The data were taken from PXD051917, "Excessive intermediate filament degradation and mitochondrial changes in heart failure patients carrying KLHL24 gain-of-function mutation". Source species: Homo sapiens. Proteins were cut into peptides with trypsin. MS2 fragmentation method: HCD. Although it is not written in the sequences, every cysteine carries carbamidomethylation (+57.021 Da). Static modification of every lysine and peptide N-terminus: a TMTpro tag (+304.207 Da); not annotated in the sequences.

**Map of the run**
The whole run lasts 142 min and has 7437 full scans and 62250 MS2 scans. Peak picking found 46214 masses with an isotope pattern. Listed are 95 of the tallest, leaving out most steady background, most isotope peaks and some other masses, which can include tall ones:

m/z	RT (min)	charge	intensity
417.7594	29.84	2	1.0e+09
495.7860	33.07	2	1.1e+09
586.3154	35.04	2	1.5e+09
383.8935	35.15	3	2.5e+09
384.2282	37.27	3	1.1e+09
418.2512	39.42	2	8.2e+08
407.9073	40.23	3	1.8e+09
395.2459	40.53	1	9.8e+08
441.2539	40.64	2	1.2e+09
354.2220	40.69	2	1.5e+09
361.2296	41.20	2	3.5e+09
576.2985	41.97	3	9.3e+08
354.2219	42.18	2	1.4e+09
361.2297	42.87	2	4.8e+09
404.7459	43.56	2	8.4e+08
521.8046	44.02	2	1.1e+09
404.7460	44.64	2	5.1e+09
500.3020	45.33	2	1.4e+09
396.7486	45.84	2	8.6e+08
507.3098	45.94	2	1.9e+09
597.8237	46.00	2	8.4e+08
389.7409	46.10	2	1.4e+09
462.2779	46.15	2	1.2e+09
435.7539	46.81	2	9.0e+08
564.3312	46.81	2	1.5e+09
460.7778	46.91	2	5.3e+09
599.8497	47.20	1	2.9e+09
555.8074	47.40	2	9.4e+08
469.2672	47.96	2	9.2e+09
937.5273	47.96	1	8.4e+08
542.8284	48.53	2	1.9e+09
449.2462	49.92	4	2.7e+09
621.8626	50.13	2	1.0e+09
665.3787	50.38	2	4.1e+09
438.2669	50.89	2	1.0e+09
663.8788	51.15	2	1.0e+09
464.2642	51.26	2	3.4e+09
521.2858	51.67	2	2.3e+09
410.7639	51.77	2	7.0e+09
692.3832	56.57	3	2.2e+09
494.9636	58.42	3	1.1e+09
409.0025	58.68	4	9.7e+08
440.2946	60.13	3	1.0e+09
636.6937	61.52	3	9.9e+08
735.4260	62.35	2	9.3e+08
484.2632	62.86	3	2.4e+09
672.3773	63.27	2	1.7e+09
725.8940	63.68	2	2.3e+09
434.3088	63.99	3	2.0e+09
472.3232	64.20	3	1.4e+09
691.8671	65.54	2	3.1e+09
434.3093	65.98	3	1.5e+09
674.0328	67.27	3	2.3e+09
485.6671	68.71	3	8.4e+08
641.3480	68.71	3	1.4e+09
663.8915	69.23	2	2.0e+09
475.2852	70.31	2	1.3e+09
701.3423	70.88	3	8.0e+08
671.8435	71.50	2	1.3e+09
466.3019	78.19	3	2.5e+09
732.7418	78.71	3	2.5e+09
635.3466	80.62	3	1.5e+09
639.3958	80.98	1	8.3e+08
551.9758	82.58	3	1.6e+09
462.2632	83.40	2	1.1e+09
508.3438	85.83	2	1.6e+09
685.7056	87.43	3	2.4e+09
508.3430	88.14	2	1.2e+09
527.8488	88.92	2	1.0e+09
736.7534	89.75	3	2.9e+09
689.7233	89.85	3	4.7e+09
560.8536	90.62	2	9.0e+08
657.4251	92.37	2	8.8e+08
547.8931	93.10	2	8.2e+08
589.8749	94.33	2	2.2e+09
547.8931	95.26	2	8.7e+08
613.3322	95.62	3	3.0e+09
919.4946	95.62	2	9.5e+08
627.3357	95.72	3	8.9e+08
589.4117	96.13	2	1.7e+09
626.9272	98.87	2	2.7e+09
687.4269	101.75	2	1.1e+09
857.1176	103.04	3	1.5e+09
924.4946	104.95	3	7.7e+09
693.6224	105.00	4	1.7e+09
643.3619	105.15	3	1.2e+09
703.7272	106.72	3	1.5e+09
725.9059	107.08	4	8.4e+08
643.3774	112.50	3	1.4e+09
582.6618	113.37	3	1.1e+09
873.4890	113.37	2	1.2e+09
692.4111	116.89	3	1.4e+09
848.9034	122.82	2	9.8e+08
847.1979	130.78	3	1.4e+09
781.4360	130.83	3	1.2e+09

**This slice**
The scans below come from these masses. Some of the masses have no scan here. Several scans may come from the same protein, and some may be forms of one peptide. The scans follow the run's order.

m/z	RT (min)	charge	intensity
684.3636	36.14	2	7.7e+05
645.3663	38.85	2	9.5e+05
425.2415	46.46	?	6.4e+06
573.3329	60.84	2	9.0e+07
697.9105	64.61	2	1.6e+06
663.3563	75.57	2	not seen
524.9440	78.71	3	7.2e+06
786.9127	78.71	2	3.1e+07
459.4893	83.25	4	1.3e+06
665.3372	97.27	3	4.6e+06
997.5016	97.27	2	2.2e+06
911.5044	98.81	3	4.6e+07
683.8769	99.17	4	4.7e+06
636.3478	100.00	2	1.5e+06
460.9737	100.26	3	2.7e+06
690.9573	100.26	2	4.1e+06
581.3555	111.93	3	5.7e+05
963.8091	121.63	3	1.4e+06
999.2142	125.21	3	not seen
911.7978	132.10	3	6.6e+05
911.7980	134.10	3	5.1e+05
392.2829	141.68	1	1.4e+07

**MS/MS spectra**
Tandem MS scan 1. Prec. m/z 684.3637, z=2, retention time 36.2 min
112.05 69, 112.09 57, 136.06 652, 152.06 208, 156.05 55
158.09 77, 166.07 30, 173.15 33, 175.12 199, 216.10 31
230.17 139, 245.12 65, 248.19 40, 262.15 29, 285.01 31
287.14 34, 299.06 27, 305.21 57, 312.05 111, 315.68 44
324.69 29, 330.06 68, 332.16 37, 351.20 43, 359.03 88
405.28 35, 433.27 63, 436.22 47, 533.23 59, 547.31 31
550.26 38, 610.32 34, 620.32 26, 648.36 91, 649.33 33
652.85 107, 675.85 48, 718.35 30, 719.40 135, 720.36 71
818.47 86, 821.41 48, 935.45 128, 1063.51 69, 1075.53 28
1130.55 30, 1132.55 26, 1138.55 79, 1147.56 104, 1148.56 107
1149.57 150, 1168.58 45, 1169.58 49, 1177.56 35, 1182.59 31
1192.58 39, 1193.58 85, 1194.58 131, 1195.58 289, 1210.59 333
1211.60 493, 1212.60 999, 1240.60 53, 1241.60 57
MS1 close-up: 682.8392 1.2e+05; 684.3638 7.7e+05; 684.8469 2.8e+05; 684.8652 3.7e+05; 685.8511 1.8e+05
Peptide call: QNTAVNSSSR
Confidence: near certain
Annotation: 175.12 = y1; 262.15 = y2; 436.22 = y4; 550.26 = y5; 649.33 = y6; 720.36 = y7; 821.41 = y8; 935.45 = y9; 433.27 = b1; 547.31 = b2; 648.36 = b3; 719.40 = b4; 818.47 = b5; 158.09 = y1-NH3; 245.12 = y2-NH3; 332.16 = y3-NH3; 533.23 = y5-NH3; 405.28 = a1; 675.85 = p-NH3 2+; 287.14 = NTA internal; 112.09 = R-NH3 immonium; 305.21 = whole tag

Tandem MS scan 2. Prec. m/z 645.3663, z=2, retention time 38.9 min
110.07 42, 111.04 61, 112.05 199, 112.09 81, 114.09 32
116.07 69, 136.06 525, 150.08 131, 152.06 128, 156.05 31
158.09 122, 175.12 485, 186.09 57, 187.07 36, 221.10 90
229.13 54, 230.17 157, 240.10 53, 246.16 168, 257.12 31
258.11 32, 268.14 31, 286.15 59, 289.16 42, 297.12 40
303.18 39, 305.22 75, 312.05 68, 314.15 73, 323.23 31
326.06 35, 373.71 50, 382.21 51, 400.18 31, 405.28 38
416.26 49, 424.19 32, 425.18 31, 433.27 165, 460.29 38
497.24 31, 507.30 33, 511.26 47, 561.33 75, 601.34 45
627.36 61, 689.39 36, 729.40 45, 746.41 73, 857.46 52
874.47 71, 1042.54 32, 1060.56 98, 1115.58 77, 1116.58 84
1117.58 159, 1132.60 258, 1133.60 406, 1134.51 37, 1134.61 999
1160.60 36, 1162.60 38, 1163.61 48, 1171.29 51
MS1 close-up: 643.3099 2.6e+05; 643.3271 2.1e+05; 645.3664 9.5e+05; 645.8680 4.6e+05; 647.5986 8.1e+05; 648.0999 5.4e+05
Peptide call: QQQGQLQR
Confidence: near certain
Annotation: 175.12 = y1; 303.18 = y2; 416.26 = y3; 601.34 = y5; 729.40 = y6; 857.46 = y7; 433.27 = b1; 561.33 = b2; 689.39 = b3; 746.41 = b4; 874.47 = b5; 158.09 = y1-NH3; 286.15 = y2-NH3; 405.28 = a1; 314.15 = QQG internal; 112.09 = R-NH3 immonium; 305.22 = whole tag

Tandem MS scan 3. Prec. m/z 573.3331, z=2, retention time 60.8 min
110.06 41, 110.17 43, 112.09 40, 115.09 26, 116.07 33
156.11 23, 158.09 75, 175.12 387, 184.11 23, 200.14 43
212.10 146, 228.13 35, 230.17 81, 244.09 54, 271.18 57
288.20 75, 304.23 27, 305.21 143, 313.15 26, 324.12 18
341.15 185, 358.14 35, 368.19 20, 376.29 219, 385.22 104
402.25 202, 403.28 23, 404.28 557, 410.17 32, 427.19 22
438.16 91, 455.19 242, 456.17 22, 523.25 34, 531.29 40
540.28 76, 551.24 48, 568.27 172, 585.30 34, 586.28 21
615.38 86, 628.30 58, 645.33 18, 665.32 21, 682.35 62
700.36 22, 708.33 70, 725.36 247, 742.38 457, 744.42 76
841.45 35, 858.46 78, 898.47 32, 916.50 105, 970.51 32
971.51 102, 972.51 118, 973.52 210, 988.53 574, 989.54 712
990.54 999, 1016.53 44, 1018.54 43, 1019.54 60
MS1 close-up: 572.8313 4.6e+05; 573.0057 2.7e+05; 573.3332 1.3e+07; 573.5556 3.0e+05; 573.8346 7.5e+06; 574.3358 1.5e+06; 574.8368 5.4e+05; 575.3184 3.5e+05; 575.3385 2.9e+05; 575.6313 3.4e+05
Peptide call: VPNENIR
Confidence: near certain
Annotation: 175.12 = y1; 288.20 = y2; 402.25 = y3; 531.29 = y4; 645.33 = y5; 742.38 = y6; 404.28 = b1; 615.38 = b3; 744.42 = b4; 858.46 = b5; 158.09 = y1-NH3; 271.18 = y2-NH3; 385.22 = y3-NH3; 628.30 = y5-NH3; 725.36 = y6-NH3; 376.29 = a1; 341.15 = PNE internal; 358.14 = NEN internal; 455.19 = PNEN internal; 568.27 = PNENI internal; 112.09 = R-NH3 immonium; 305.21 = whole tag

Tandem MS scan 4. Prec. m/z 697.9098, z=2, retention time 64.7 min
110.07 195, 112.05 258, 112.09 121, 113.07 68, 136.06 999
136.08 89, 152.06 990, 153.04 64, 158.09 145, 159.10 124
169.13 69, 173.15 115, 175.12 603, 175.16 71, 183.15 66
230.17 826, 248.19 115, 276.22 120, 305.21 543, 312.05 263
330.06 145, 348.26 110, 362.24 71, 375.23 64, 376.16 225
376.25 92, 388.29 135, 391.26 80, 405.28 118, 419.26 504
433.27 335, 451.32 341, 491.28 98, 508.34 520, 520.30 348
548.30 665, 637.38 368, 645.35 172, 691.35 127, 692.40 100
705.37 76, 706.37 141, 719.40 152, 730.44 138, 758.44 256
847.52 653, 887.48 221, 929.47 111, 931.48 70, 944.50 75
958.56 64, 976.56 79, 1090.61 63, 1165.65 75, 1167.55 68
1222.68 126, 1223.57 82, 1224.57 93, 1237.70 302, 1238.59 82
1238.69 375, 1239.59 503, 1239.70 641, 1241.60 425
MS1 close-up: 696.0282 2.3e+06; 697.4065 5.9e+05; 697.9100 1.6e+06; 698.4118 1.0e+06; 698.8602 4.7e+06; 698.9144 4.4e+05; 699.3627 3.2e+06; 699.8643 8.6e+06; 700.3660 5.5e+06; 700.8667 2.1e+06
Peptide call: NEPIEGK
Confidence: near certain
Annotation: 451.32 = y1; 508.34 = y2; 637.38 = y3; 847.52 = y5; 976.56 = y6; 419.26 = b1; 548.30 = b2; 645.35 = b3; 758.44 = b4; 887.48 = b5; 944.50 = b6; 958.56 = y6-H2O; 391.26 = a1; 520.30 = a2; 730.44 = a4; 305.21 = whole tag

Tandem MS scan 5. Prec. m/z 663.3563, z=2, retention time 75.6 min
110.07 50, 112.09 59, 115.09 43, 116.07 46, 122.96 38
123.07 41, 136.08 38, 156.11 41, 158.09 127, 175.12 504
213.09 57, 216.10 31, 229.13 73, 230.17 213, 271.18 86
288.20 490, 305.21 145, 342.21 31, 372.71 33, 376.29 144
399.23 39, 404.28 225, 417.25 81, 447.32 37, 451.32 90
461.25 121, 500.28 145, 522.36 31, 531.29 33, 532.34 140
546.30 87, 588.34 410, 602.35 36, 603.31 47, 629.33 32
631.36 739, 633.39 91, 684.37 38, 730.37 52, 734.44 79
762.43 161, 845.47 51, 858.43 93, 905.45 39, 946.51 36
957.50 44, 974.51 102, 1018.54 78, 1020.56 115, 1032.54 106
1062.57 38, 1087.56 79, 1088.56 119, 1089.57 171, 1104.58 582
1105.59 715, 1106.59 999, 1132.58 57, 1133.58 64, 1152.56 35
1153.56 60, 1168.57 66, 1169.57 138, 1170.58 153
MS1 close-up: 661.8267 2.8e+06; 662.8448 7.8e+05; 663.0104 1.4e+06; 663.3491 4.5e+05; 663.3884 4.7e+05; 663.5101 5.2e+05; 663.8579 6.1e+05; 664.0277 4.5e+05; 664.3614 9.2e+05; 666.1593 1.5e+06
Peptide call: VQTEM[Oxidation]ELR
Confidence: near certain
Annotation: 175.12 = y1; 288.20 = y2; 417.25 = y3; 404.28 = b1; 532.34 = b2; 633.39 = b3; 762.43 = b4; 158.09 = y1-NH3; 271.18 = y2-NH3; 399.23 = y3-H2O; 500.28 = y4-CH4SO; 629.33 = y5-CH4SO; 730.37 = y6-CH4SO; 858.43 = y7-CH4SO; 845.47 = b5-CH4SO; 974.51 = b6-CH4SO; 1133.58 = b7-H2O; 376.29 = a1; 734.44 = a4; 631.36 = p-CH4SO 2+; 112.09 = R-NH3 immonium; 305.21 = whole tag

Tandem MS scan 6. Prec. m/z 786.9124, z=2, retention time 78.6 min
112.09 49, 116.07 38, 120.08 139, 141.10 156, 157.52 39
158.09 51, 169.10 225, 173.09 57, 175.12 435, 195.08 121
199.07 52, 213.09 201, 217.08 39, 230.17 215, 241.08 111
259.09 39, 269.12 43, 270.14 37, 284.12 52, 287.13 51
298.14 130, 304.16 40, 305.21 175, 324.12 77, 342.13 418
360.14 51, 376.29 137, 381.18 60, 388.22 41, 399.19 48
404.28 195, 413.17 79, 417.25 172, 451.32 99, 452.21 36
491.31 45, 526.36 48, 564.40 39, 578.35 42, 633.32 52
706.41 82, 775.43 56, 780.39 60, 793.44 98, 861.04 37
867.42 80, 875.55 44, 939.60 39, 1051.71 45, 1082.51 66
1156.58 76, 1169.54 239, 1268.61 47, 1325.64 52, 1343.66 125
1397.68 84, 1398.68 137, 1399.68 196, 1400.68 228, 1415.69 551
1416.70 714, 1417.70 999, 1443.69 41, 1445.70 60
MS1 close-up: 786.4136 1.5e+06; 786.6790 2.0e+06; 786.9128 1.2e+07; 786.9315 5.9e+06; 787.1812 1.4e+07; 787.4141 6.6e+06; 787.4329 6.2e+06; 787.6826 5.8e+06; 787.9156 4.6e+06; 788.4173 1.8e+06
Peptide call: VSSQSFSEIER
Confidence: near certain
Annotation: 175.12 = y1; 304.16 = y2; 417.25 = y3; 633.32 = y5; 780.39 = y6; 867.42 = y7; 1082.51 = y9; 1169.54 = y10; 404.28 = b1; 491.31 = b2; 578.35 = b3; 706.41 = b4; 793.44 = b5; 1156.58 = b8; 158.09 = y1-NH3; 287.13 = y2-NH3; 775.43 = b5-H2O; 376.29 = a1; 112.09 = R-NH3 immonium; 120.08 = F immonium; 305.21 = whole tag

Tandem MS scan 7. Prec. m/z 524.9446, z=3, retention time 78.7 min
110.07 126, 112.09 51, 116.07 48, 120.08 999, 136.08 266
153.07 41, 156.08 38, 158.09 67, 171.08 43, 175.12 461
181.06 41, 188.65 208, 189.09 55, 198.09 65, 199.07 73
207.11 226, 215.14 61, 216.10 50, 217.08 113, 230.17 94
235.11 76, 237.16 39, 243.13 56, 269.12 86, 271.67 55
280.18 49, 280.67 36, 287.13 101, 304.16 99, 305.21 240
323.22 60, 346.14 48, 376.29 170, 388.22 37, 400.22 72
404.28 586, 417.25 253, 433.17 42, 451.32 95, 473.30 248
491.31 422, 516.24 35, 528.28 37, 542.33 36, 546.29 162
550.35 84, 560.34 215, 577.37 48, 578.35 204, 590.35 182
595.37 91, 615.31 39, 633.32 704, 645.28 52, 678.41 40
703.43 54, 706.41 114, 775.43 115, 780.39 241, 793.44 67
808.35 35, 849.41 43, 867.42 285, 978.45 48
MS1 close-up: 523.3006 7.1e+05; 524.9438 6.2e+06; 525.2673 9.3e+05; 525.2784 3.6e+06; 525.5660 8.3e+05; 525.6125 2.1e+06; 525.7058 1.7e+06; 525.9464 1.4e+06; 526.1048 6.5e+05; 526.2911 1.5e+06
The same neutral mass as scan 6, in a different charge state and at about the same time. Shared peaks include that scan's b4, b5, y1, y2, y3, y5, y6 and y7.
Peptide call: VSSQSFSEIER
Confidence: near certain
Annotation: 175.12 = y1; 304.16 = y2; 417.25 = y3; 546.29 = y4; 633.32 = y5; 780.39 = y6; 867.42 = y7; 404.28 = b1; 491.31 = b2; 578.35 = b3; 706.41 = b4; 793.44 = b5; 158.09 = y1-NH3; 287.13 = y2-NH3; 400.22 = y3-NH3; 528.28 = y4-H2O; 615.31 = y5-H2O; 849.41 = y7-H2O; 978.45 = y8-NH3; 473.30 = b2-H2O; 560.34 = b3-H2O; 775.43 = b5-H2O; 376.29 = a1; 550.35 = a3; 678.41 = a4; 189.09 = SE-CO internal; 198.09 = SQ-H2O internal; 199.07 = SE-H2O internal; 207.11 = SF-CO internal; 215.14 = EI-CO internal; 216.10 = SQ internal; 217.08 = SE internal; 235.11 = SF internal; 243.13 = EI internal; 112.09 = R-NH3 immonium; 120.08 = F immonium; 305.21 = whole tag

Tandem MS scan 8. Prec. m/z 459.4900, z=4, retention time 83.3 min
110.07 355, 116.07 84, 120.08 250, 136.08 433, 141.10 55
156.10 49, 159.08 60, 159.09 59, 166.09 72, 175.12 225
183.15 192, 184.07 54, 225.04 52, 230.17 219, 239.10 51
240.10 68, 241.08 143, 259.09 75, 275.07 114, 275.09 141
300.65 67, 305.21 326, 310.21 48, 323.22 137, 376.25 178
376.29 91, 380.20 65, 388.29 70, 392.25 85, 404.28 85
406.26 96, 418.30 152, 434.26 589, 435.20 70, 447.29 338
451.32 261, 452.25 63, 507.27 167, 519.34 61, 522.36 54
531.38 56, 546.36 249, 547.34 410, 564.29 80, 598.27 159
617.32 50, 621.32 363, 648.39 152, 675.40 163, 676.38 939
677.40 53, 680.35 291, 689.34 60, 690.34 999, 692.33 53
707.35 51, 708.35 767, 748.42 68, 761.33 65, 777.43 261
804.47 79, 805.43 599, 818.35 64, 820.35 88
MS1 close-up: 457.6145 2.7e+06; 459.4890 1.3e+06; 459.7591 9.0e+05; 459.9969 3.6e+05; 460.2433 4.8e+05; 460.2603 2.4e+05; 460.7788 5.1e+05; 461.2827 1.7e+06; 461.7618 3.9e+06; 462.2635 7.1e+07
Peptide call: none found

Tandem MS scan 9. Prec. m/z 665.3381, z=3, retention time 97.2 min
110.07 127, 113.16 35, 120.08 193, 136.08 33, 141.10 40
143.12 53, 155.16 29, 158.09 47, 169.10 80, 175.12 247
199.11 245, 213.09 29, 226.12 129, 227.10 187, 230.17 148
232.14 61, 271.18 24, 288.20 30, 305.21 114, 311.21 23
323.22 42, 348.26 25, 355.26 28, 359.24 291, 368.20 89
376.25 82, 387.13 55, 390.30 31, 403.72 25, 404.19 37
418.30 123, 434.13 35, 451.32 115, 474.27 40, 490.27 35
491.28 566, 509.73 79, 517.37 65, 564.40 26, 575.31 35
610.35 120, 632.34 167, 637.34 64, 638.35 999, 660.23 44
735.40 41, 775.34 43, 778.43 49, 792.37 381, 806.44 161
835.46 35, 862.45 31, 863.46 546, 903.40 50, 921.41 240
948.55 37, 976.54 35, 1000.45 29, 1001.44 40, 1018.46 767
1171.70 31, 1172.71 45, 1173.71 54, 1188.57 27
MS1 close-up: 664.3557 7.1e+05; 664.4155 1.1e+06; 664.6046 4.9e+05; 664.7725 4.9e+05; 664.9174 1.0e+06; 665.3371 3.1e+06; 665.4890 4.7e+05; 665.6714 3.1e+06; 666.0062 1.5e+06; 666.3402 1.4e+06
Peptide call: ADFPAGIPECGTDALR
Confidence: near certain
Annotation: 175.12 = y1; 288.20 = y2; 359.24 = y3; 474.27 = y4; 575.31 = y5; 632.34 = y6; 792.37 = y7; 921.41 = y8; 1018.46 = y9; 509.73 = y9 2+; 1188.57 = y11; 376.25 = b1; 491.28 = b2; 638.35 = b3; 735.40 = b4; 806.44 = b5; 863.46 = b6; 976.54 = b7; 158.09 = y1-NH3; 271.18 = y2-NH3; 775.34 = y7-NH3; 903.40 = y8-H2O; 1000.45 = y9-H2O; 1001.44 = y9-NH3; 348.26 = a1; 610.35 = a3; 835.46 = a6; 948.55 = a7; 141.10 = PA-CO internal; 169.10 = PA internal; 199.11 = PE-CO internal; 226.12 = PAG internal; 227.10 = PE internal; 387.13 = PEC internal; 434.13 = CGTD internal; 660.23 = PECGTD internal; 120.08 = F immonium; 305.21 = whole tag

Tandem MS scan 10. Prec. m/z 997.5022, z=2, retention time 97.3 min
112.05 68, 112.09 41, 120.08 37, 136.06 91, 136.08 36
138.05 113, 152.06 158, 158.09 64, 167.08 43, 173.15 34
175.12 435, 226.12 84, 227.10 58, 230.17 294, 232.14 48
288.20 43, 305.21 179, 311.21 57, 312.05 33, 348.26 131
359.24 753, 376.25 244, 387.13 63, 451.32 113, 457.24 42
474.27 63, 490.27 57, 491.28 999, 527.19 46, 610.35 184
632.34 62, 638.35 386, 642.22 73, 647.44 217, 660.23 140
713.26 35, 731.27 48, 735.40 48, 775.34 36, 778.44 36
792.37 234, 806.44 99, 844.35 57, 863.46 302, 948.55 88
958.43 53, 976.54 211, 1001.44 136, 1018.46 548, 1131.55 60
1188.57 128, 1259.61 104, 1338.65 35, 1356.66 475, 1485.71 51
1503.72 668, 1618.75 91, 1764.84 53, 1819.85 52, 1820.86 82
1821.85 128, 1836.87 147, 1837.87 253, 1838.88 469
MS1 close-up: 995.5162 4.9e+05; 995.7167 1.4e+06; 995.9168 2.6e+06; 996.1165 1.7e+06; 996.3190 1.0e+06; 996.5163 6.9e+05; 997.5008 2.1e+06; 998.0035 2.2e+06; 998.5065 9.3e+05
Same neutral mass as scan 9, at another charge and at about the same time. Recurring here: that scan's y1, y2, y3, y4, y6, y7, y9 and y11.
Peptide call: ADFPAGIPECGTDALR
Confidence: near certain
Annotation: 175.12 = y1; 288.20 = y2; 359.24 = y3; 474.27 = y4; 632.34 = y6; 792.37 = y7; 1018.46 = y9; 1131.55 = y10; 1188.57 = y11; 1259.61 = y12; 1356.66 = y13; 1503.72 = y14; 1618.75 = y15; 376.25 = b1; 491.28 = b2; 638.35 = b3; 735.40 = b4; 806.44 = b5; 863.46 = b6; 976.54 = b7; 158.09 = y1-NH3; 457.24 = y4-NH3; 775.34 = y7-NH3; 1001.44 = y9-NH3; 1338.65 = y13-H2O; 1485.71 = y14-H2O; 348.26 = a1; 610.35 = a3; 778.44 = a5; 948.55 = a7; 226.12 = PAG internal; 227.10 = PE internal; 387.13 = PEC internal; 660.23 = PECGTD internal; 112.09 = R-NH3 immonium; 120.08 = F immonium; 305.21 = whole tag

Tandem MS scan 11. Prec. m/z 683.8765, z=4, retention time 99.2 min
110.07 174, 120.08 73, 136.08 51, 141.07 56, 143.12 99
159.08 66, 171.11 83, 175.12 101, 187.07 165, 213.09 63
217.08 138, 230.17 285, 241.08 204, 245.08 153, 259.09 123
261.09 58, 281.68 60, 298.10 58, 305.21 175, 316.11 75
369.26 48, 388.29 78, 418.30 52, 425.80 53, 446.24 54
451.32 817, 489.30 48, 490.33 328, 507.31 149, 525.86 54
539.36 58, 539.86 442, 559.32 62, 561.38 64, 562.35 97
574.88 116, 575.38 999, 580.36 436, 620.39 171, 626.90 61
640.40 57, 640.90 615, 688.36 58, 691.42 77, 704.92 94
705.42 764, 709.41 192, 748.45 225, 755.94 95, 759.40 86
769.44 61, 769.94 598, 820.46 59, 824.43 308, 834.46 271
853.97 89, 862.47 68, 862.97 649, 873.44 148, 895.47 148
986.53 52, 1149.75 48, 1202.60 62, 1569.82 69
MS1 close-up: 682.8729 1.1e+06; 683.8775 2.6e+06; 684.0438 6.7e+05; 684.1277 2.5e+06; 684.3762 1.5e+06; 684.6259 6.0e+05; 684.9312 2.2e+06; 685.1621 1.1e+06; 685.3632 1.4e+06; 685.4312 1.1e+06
Peptide call: KLEVAMEEEGLADEEK
Confidence: near certain
Annotation: 451.32 = y1; 580.36 = y2; 709.41 = y3; 824.43 = y4; 895.47 = y5; 369.26 = b1 2+; 425.80 = b2 2+; 490.33 = b3 2+; 539.86 = b4 2+; 1149.75 = b5; 575.38 = b5 2+; 640.90 = b6 2+; 705.42 = b7 2+; 769.94 = b8 2+; 834.46 = b9 2+; 862.97 = b10 2+; 562.35 = y2-H2O; 281.68 = y2-H2O 2+; 853.97 = b10-H2O 2+; 143.12 = VA-CO internal; 159.08 = EG-CO internal; 171.11 = VA internal; 187.07 = EG internal; 217.08 = DE-CO internal; 241.08 = EE-H2O internal; 245.08 = DE internal; 259.09 = EE internal; 261.09 = ME internal; 298.10 = EEG-H2O internal; 316.11 = EEG internal; 305.21 = whole tag
Likely co-fragmented peptide: TTLQVDTLNAELAAER, charge 3, m/z 683.71; its peaks: 175.12 = y1; 446.24 = y4; 507.31 = b2; 559.32 = y5; 620.39 = b3; 688.36 = y6; 748.45 = b4; 759.40 = y7; 873.44 = y8; 986.53 = y9; 1202.60 = y11

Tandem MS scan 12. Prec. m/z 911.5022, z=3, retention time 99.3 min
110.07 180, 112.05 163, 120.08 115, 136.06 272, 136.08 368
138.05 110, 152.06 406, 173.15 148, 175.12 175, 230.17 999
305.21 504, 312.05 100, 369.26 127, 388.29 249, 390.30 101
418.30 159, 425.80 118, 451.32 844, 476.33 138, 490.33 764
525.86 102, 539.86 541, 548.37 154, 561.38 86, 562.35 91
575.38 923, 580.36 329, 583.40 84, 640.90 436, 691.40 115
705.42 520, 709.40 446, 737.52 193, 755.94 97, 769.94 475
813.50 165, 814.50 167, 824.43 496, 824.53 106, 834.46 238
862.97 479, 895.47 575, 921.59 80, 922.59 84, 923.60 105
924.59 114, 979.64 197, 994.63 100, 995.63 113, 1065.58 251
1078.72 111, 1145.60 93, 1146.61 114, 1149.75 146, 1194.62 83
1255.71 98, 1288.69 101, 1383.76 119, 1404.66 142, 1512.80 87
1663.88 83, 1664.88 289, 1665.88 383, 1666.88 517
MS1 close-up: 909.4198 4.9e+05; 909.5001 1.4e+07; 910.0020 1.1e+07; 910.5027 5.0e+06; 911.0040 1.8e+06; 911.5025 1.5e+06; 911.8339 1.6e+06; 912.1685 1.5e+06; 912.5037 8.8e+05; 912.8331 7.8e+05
The same neutral mass as scan 11, in a different charge state and at about the same time. Shared peaks include that scan's b8 2+, b9 2+, b10 2+, y1, y2, y3, y4 and y5.
Peptide call: KLEVAMEEEGLADEEK
Confidence: near certain
Annotation: 451.32 = y1; 580.36 = y2; 709.40 = y3; 824.43 = y4; 895.47 = y5; 1065.58 = y7; 1194.62 = y8; 737.52 = b1; 369.26 = b1 2+; 425.80 = b2 2+; 979.64 = b3; 490.33 = b3 2+; 1078.72 = b4; 539.86 = b4 2+; 1149.75 = b5; 575.38 = b5 2+; 640.90 = b6 2+; 705.42 = b7 2+; 769.94 = b8 2+; 834.46 = b9 2+; 862.97 = b10 2+; 562.35 = y2-H2O; 691.40 = y3-H2O; 305.21 = whole tag

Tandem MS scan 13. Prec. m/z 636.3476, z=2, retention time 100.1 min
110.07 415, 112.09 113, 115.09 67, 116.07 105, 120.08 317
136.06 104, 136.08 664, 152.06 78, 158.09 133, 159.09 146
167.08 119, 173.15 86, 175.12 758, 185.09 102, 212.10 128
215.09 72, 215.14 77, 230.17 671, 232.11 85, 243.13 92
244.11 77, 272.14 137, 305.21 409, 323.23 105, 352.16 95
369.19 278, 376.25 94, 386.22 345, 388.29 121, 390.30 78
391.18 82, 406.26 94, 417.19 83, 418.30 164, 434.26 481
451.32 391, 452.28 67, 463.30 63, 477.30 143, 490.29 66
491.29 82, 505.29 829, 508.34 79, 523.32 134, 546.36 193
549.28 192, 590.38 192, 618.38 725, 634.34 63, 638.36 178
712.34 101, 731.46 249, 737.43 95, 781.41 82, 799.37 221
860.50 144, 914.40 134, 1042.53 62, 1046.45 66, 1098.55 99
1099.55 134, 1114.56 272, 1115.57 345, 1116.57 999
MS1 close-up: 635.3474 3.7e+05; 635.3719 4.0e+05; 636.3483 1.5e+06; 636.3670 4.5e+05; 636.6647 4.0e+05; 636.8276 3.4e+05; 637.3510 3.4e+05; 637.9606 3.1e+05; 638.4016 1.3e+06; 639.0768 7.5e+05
Peptide call: WFVTCVR
Confidence: very likely
Annotation: 175.12 = y1; 634.34 = y5; 781.41 = y6; 491.29 = b1; 638.36 = b2; 737.43 = b3; 158.09 = y1-NH3; 417.19 = y3-NH3; 463.30 = a1; 112.09 = R-NH3 immonium; 120.08 = F immonium; 159.09 = W immonium; 305.21 = whole tag

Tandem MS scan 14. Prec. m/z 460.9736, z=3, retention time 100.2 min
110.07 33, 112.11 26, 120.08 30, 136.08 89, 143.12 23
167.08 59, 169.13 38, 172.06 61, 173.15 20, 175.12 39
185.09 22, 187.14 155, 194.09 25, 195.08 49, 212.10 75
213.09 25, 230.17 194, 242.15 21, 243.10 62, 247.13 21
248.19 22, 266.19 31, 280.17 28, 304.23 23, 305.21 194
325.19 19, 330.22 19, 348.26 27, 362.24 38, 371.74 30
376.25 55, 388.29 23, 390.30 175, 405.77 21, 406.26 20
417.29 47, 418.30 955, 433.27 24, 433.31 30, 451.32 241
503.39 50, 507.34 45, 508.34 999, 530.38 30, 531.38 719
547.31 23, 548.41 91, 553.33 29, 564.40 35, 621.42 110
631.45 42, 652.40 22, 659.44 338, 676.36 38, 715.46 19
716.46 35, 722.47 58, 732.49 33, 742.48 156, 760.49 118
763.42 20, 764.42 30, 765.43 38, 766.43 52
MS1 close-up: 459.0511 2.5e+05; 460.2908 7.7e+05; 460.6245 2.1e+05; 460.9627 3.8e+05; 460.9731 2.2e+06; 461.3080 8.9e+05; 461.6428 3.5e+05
Peptide call: LLQTIGK
Confidence: near certain
Annotation: 451.32 = y1; 508.34 = y2; 621.42 = y3; 722.47 = y4; 418.30 = b1; 531.38 = b2; 659.44 = b3; 760.49 = b4; 433.31 = y1-H2O; 742.48 = b4-H2O; 390.30 = a1; 503.39 = a2; 631.45 = a3; 732.49 = a4; 242.15 = LQ internal; 305.21 = whole tag

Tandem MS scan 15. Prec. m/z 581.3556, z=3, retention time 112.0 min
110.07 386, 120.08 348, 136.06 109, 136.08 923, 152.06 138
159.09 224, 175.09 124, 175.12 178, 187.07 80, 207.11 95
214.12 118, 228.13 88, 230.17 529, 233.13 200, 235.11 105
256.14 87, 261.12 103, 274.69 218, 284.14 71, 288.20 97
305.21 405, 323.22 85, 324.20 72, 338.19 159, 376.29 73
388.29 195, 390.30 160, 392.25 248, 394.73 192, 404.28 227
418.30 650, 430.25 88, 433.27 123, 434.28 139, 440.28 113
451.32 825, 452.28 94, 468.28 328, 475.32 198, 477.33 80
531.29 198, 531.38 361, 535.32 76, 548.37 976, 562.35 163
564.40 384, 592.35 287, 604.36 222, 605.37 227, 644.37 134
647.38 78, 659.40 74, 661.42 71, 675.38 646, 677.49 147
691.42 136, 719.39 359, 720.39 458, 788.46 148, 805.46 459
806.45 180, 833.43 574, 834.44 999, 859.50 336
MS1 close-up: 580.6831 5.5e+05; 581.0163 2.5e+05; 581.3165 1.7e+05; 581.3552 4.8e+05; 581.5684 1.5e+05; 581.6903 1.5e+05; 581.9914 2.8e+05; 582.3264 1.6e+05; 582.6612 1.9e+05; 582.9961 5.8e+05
Peptide call: VMGVNPYILK
Confidence: near certain
Annotation: 451.32 = y1; 564.40 = y2; 677.49 = y3; 404.28 = b1; 535.32 = b2; 592.35 = b3; 691.42 = b4; 805.46 = b5; 376.29 = a1; 136.08 = Y immonium; 305.21 = whole tag

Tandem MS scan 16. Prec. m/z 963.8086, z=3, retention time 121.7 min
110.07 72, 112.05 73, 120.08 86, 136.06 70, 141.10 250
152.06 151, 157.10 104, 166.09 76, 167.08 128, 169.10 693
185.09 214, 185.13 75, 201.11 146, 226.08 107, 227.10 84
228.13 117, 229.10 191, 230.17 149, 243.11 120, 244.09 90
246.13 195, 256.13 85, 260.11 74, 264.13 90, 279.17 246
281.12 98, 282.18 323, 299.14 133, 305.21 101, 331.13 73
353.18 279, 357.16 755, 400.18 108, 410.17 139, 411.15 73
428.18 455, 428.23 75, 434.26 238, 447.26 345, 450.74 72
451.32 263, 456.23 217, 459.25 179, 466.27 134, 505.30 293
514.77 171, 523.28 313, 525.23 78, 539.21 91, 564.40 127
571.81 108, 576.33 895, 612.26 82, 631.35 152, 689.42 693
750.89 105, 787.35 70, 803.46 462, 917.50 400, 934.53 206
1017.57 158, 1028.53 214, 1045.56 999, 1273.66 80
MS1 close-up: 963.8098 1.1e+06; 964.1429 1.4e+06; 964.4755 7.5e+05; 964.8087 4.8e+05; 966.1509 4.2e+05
Peptide call: EAALNNQPMQVMAEPSNEPSPALF
Confidence: near certain
Annotation: 166.09 = y1; 279.17 = y2; 447.26 = y4; 631.35 = y6; 434.26 = b1; 505.30 = b2; 576.33 = b3; 689.42 = b4; 803.46 = b5; 917.50 = b6; 1045.56 = b7; 1273.66 = b9; 1028.53 = b7-NH3; 1017.57 = a7; 256.13 = SPA internal; 281.12 = PSN-H2O internal; 282.18 = PAL internal; 299.14 = PSN internal; 331.13 = SNE internal; 353.18 = PSPA internal; 357.16 = QPM internal; 428.18 = EPSN internal; 456.23 = PMQV internal; 466.27 = PSPAL internal; 525.23 = PSNEP internal; 612.26 = PSNEPS internal; 120.08 = F immonium; 305.21 = whole tag

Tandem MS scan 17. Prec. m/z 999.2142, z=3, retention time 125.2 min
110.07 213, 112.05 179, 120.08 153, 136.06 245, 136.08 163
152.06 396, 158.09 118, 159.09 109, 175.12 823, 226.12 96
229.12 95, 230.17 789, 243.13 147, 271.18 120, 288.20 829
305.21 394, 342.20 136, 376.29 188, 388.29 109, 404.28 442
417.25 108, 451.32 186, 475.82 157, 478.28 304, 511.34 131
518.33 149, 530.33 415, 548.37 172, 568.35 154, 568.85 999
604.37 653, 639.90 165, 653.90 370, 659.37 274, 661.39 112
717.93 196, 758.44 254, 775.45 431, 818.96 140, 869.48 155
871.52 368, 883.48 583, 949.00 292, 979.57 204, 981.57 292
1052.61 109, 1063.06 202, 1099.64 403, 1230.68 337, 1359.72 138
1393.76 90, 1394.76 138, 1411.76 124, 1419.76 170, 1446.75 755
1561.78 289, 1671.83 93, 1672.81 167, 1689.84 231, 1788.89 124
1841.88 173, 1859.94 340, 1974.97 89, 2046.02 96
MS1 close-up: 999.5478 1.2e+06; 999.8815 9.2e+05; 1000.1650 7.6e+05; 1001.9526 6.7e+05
Peptide call: VNKADAVQDSEMVELVELEIR
Confidence: near certain
Annotation: 175.12 = y1; 288.20 = y2; 417.25 = y3; 530.33 = y4; 659.37 = y5; 758.44 = y6; 871.52 = y7; 1099.64 = y9; 1230.68 = y10; 1359.72 = y11; 1446.75 = y12; 1561.78 = y13; 1689.84 = y14; 1788.89 = y15; 1859.94 = y16; 1974.97 = y17; 2046.02 = y18; 404.28 = b1; 518.33 = b2; 475.82 = b3 2+; 511.34 = b4 2+; 568.85 = b5 2+; 604.37 = b6 2+; 653.90 = b7 2+; 717.93 = b8 2+; 775.45 = b9 2+; 818.96 = b10 2+; 883.48 = b11 2+; 949.00 = b12 2+; 1063.06 = b14 2+; 158.09 = y1-NH3; 271.18 = y2-NH3; 1671.83 = y14-H2O; 1672.81 = y14-NH3; 376.29 = a1; 229.12 = VE internal; 243.13 = EL internal; 342.20 = VEL internal; 305.21 = whole tag

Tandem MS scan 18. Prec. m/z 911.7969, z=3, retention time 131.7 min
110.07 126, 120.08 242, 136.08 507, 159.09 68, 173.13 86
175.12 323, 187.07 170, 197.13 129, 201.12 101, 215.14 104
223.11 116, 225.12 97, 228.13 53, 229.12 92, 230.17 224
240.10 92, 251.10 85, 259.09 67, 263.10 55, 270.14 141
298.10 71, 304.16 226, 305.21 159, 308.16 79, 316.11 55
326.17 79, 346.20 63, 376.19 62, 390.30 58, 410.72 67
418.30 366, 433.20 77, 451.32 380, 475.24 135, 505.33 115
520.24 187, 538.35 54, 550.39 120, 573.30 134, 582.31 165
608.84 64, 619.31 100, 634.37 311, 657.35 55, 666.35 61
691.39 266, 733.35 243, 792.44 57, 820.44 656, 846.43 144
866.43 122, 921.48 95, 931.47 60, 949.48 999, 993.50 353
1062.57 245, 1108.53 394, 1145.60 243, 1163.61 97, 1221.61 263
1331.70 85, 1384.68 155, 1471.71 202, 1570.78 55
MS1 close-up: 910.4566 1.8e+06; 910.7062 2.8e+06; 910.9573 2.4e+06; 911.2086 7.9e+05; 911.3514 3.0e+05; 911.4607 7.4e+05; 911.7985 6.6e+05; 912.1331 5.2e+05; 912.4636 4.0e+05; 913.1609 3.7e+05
Peptide call: ISEGEELTVSYIDFLNVSEER
Confidence: near certain
Annotation: 175.12 = y1; 304.16 = y2; 433.20 = y3; 520.24 = y4; 619.31 = y5; 733.35 = y6; 846.43 = y7; 993.50 = y8; 1108.53 = y9; 1221.61 = y10; 1384.68 = y11; 1471.71 = y12; 1570.78 = y13; 418.30 = b1; 505.33 = b2; 634.37 = b3; 691.39 = b4; 820.44 = b5; 949.48 = b6; 1062.57 = b7; 1163.61 = b8; 931.47 = b6-H2O; 1145.60 = b8-H2O; 1331.70 = b10-H2O; 390.30 = a1; 792.44 = a5; 921.48 = a6; 173.13 = TV-CO internal; 187.07 = EG internal; 197.13 = LT-H2O internal; 201.12 = TV internal; 215.14 = LT internal; 223.11 = SY-CO internal; 228.13 = LN internal; 229.12 = ID internal; 251.10 = SY internal; 259.09 = EE internal; 263.10 = DF internal; 298.10 = EGE-H2O internal; 316.11 = EGE internal; 376.19 = IDF internal; 120.08 = F immonium; 136.08 = Y immonium; 305.21 = whole tag

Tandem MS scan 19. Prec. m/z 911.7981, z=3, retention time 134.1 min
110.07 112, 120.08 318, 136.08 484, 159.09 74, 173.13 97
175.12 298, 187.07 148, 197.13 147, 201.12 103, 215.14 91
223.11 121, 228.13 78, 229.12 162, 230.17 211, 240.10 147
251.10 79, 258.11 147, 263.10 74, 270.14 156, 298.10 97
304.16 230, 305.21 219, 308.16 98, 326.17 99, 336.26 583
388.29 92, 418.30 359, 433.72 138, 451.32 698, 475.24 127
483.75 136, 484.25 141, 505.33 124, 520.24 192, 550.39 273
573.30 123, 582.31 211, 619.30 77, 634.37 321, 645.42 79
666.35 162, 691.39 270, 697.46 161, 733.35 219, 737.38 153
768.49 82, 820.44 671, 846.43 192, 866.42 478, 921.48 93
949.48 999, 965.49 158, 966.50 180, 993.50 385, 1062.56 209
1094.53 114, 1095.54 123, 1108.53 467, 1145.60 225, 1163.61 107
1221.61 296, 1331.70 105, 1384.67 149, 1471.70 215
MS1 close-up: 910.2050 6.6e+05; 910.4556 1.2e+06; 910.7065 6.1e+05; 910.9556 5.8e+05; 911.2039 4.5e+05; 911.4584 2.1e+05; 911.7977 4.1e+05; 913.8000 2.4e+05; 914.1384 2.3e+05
Same precursor as scan 18, but 2 min later. Recurring here: scan 18's y5, y6, y7, y8, y9, y10, y11 and y12.
Peptide call: ISEGEELTVSYIDFLNVSEER
Confidence: near certain
Annotation: 175.12 = y1; 304.16 = y2; 520.24 = y4; 619.30 = y5; 733.35 = y6; 846.43 = y7; 993.50 = y8; 1108.53 = y9; 1221.61 = y10; 1384.67 = y11; 1471.70 = y12; 418.30 = b1; 505.33 = b2; 634.37 = b3; 691.39 = b4; 820.44 = b5; 949.48 = b6; 1062.56 = b7; 1163.61 = b8; 1145.60 = b8-H2O; 1331.70 = b10-H2O; 921.48 = a6; 173.13 = TV-CO internal; 187.07 = EG internal; 197.13 = LT-H2O internal; 201.12 = TV internal; 215.14 = LT internal; 223.11 = SY-CO internal; 228.13 = LN internal; 229.12 = ID internal; 251.10 = SY internal; 263.10 = DF internal; 120.08 = F immonium; 136.08 = Y immonium; 305.21 = whole tag
Likely co-fragmented peptide: MTEAEVEQLLAGQEDANGCINYEAFVK, charge 4, m/z 910.21; its peaks: 451.32 = y1; 550.39 = y2; 666.35 = b3; 697.46 = y3; 737.38 = b4; 768.49 = y4; 866.42 = b5; 965.49 = b6; 1094.53 = b7

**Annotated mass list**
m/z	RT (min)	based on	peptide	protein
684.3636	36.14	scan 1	QNTAVNSSSR	RGS12
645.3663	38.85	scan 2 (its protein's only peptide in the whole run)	QQQGQLQR	KIF7 (rests on one peptide)
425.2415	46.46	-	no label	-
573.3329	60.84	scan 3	VPNENIR	SMYD1
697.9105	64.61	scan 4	NEPIEGK	IFT81
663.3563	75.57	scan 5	VQTEM[Oxidation]ELR	SMYD1
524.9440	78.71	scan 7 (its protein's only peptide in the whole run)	VSSQSFSEIER	ARFGAP2 (rests on one peptide)
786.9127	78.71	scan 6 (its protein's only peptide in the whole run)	VSSQSFSEIER	ARFGAP2 (rests on one peptide)
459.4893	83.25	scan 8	no label	-
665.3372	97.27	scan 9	ADFPAGIPECGTDALR	VARS1
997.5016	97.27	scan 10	ADFPAGIPECGTDALR	VARS1
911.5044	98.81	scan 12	KLEVAMEEEGLADEEK	STK38L
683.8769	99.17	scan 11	KLEVAMEEEGLADEEK	STK38L
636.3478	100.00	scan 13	WFVTCVR	VARS1
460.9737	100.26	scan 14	LLQTIGK	CSK
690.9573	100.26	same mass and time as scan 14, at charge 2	LLQTIGK	CSK
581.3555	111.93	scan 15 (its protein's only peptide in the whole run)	VMGVNPYILK	UQCC1 (rests on one peptide)
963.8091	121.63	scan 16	EAALNNQPMQVMAEPSNEPSPALF	SMYD1
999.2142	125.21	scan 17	VNKADAVQDSEMVELVELEIR	TUFM
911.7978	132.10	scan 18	ISEGEELTVSYIDFLNVSEER	SMYD1
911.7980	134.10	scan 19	ISEGEELTVSYIDFLNVSEER	SMYD1
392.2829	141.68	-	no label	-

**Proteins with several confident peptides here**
- Scans 3, 5, 16, 18 and 19: 4 peptides of Histone-lysine N-methyltransferase SMYD1 (SMYD1, Q8NB12). These scans cover residues 99-105, 242-262, 442-449 and 463-486 of its 490 residues.
- Scans 9, 10 and 13: 2 peptides of Valine--tRNA ligase (VARS1, P26640). These scans cover residues 190-196 and 908-923 of its 1264 residues.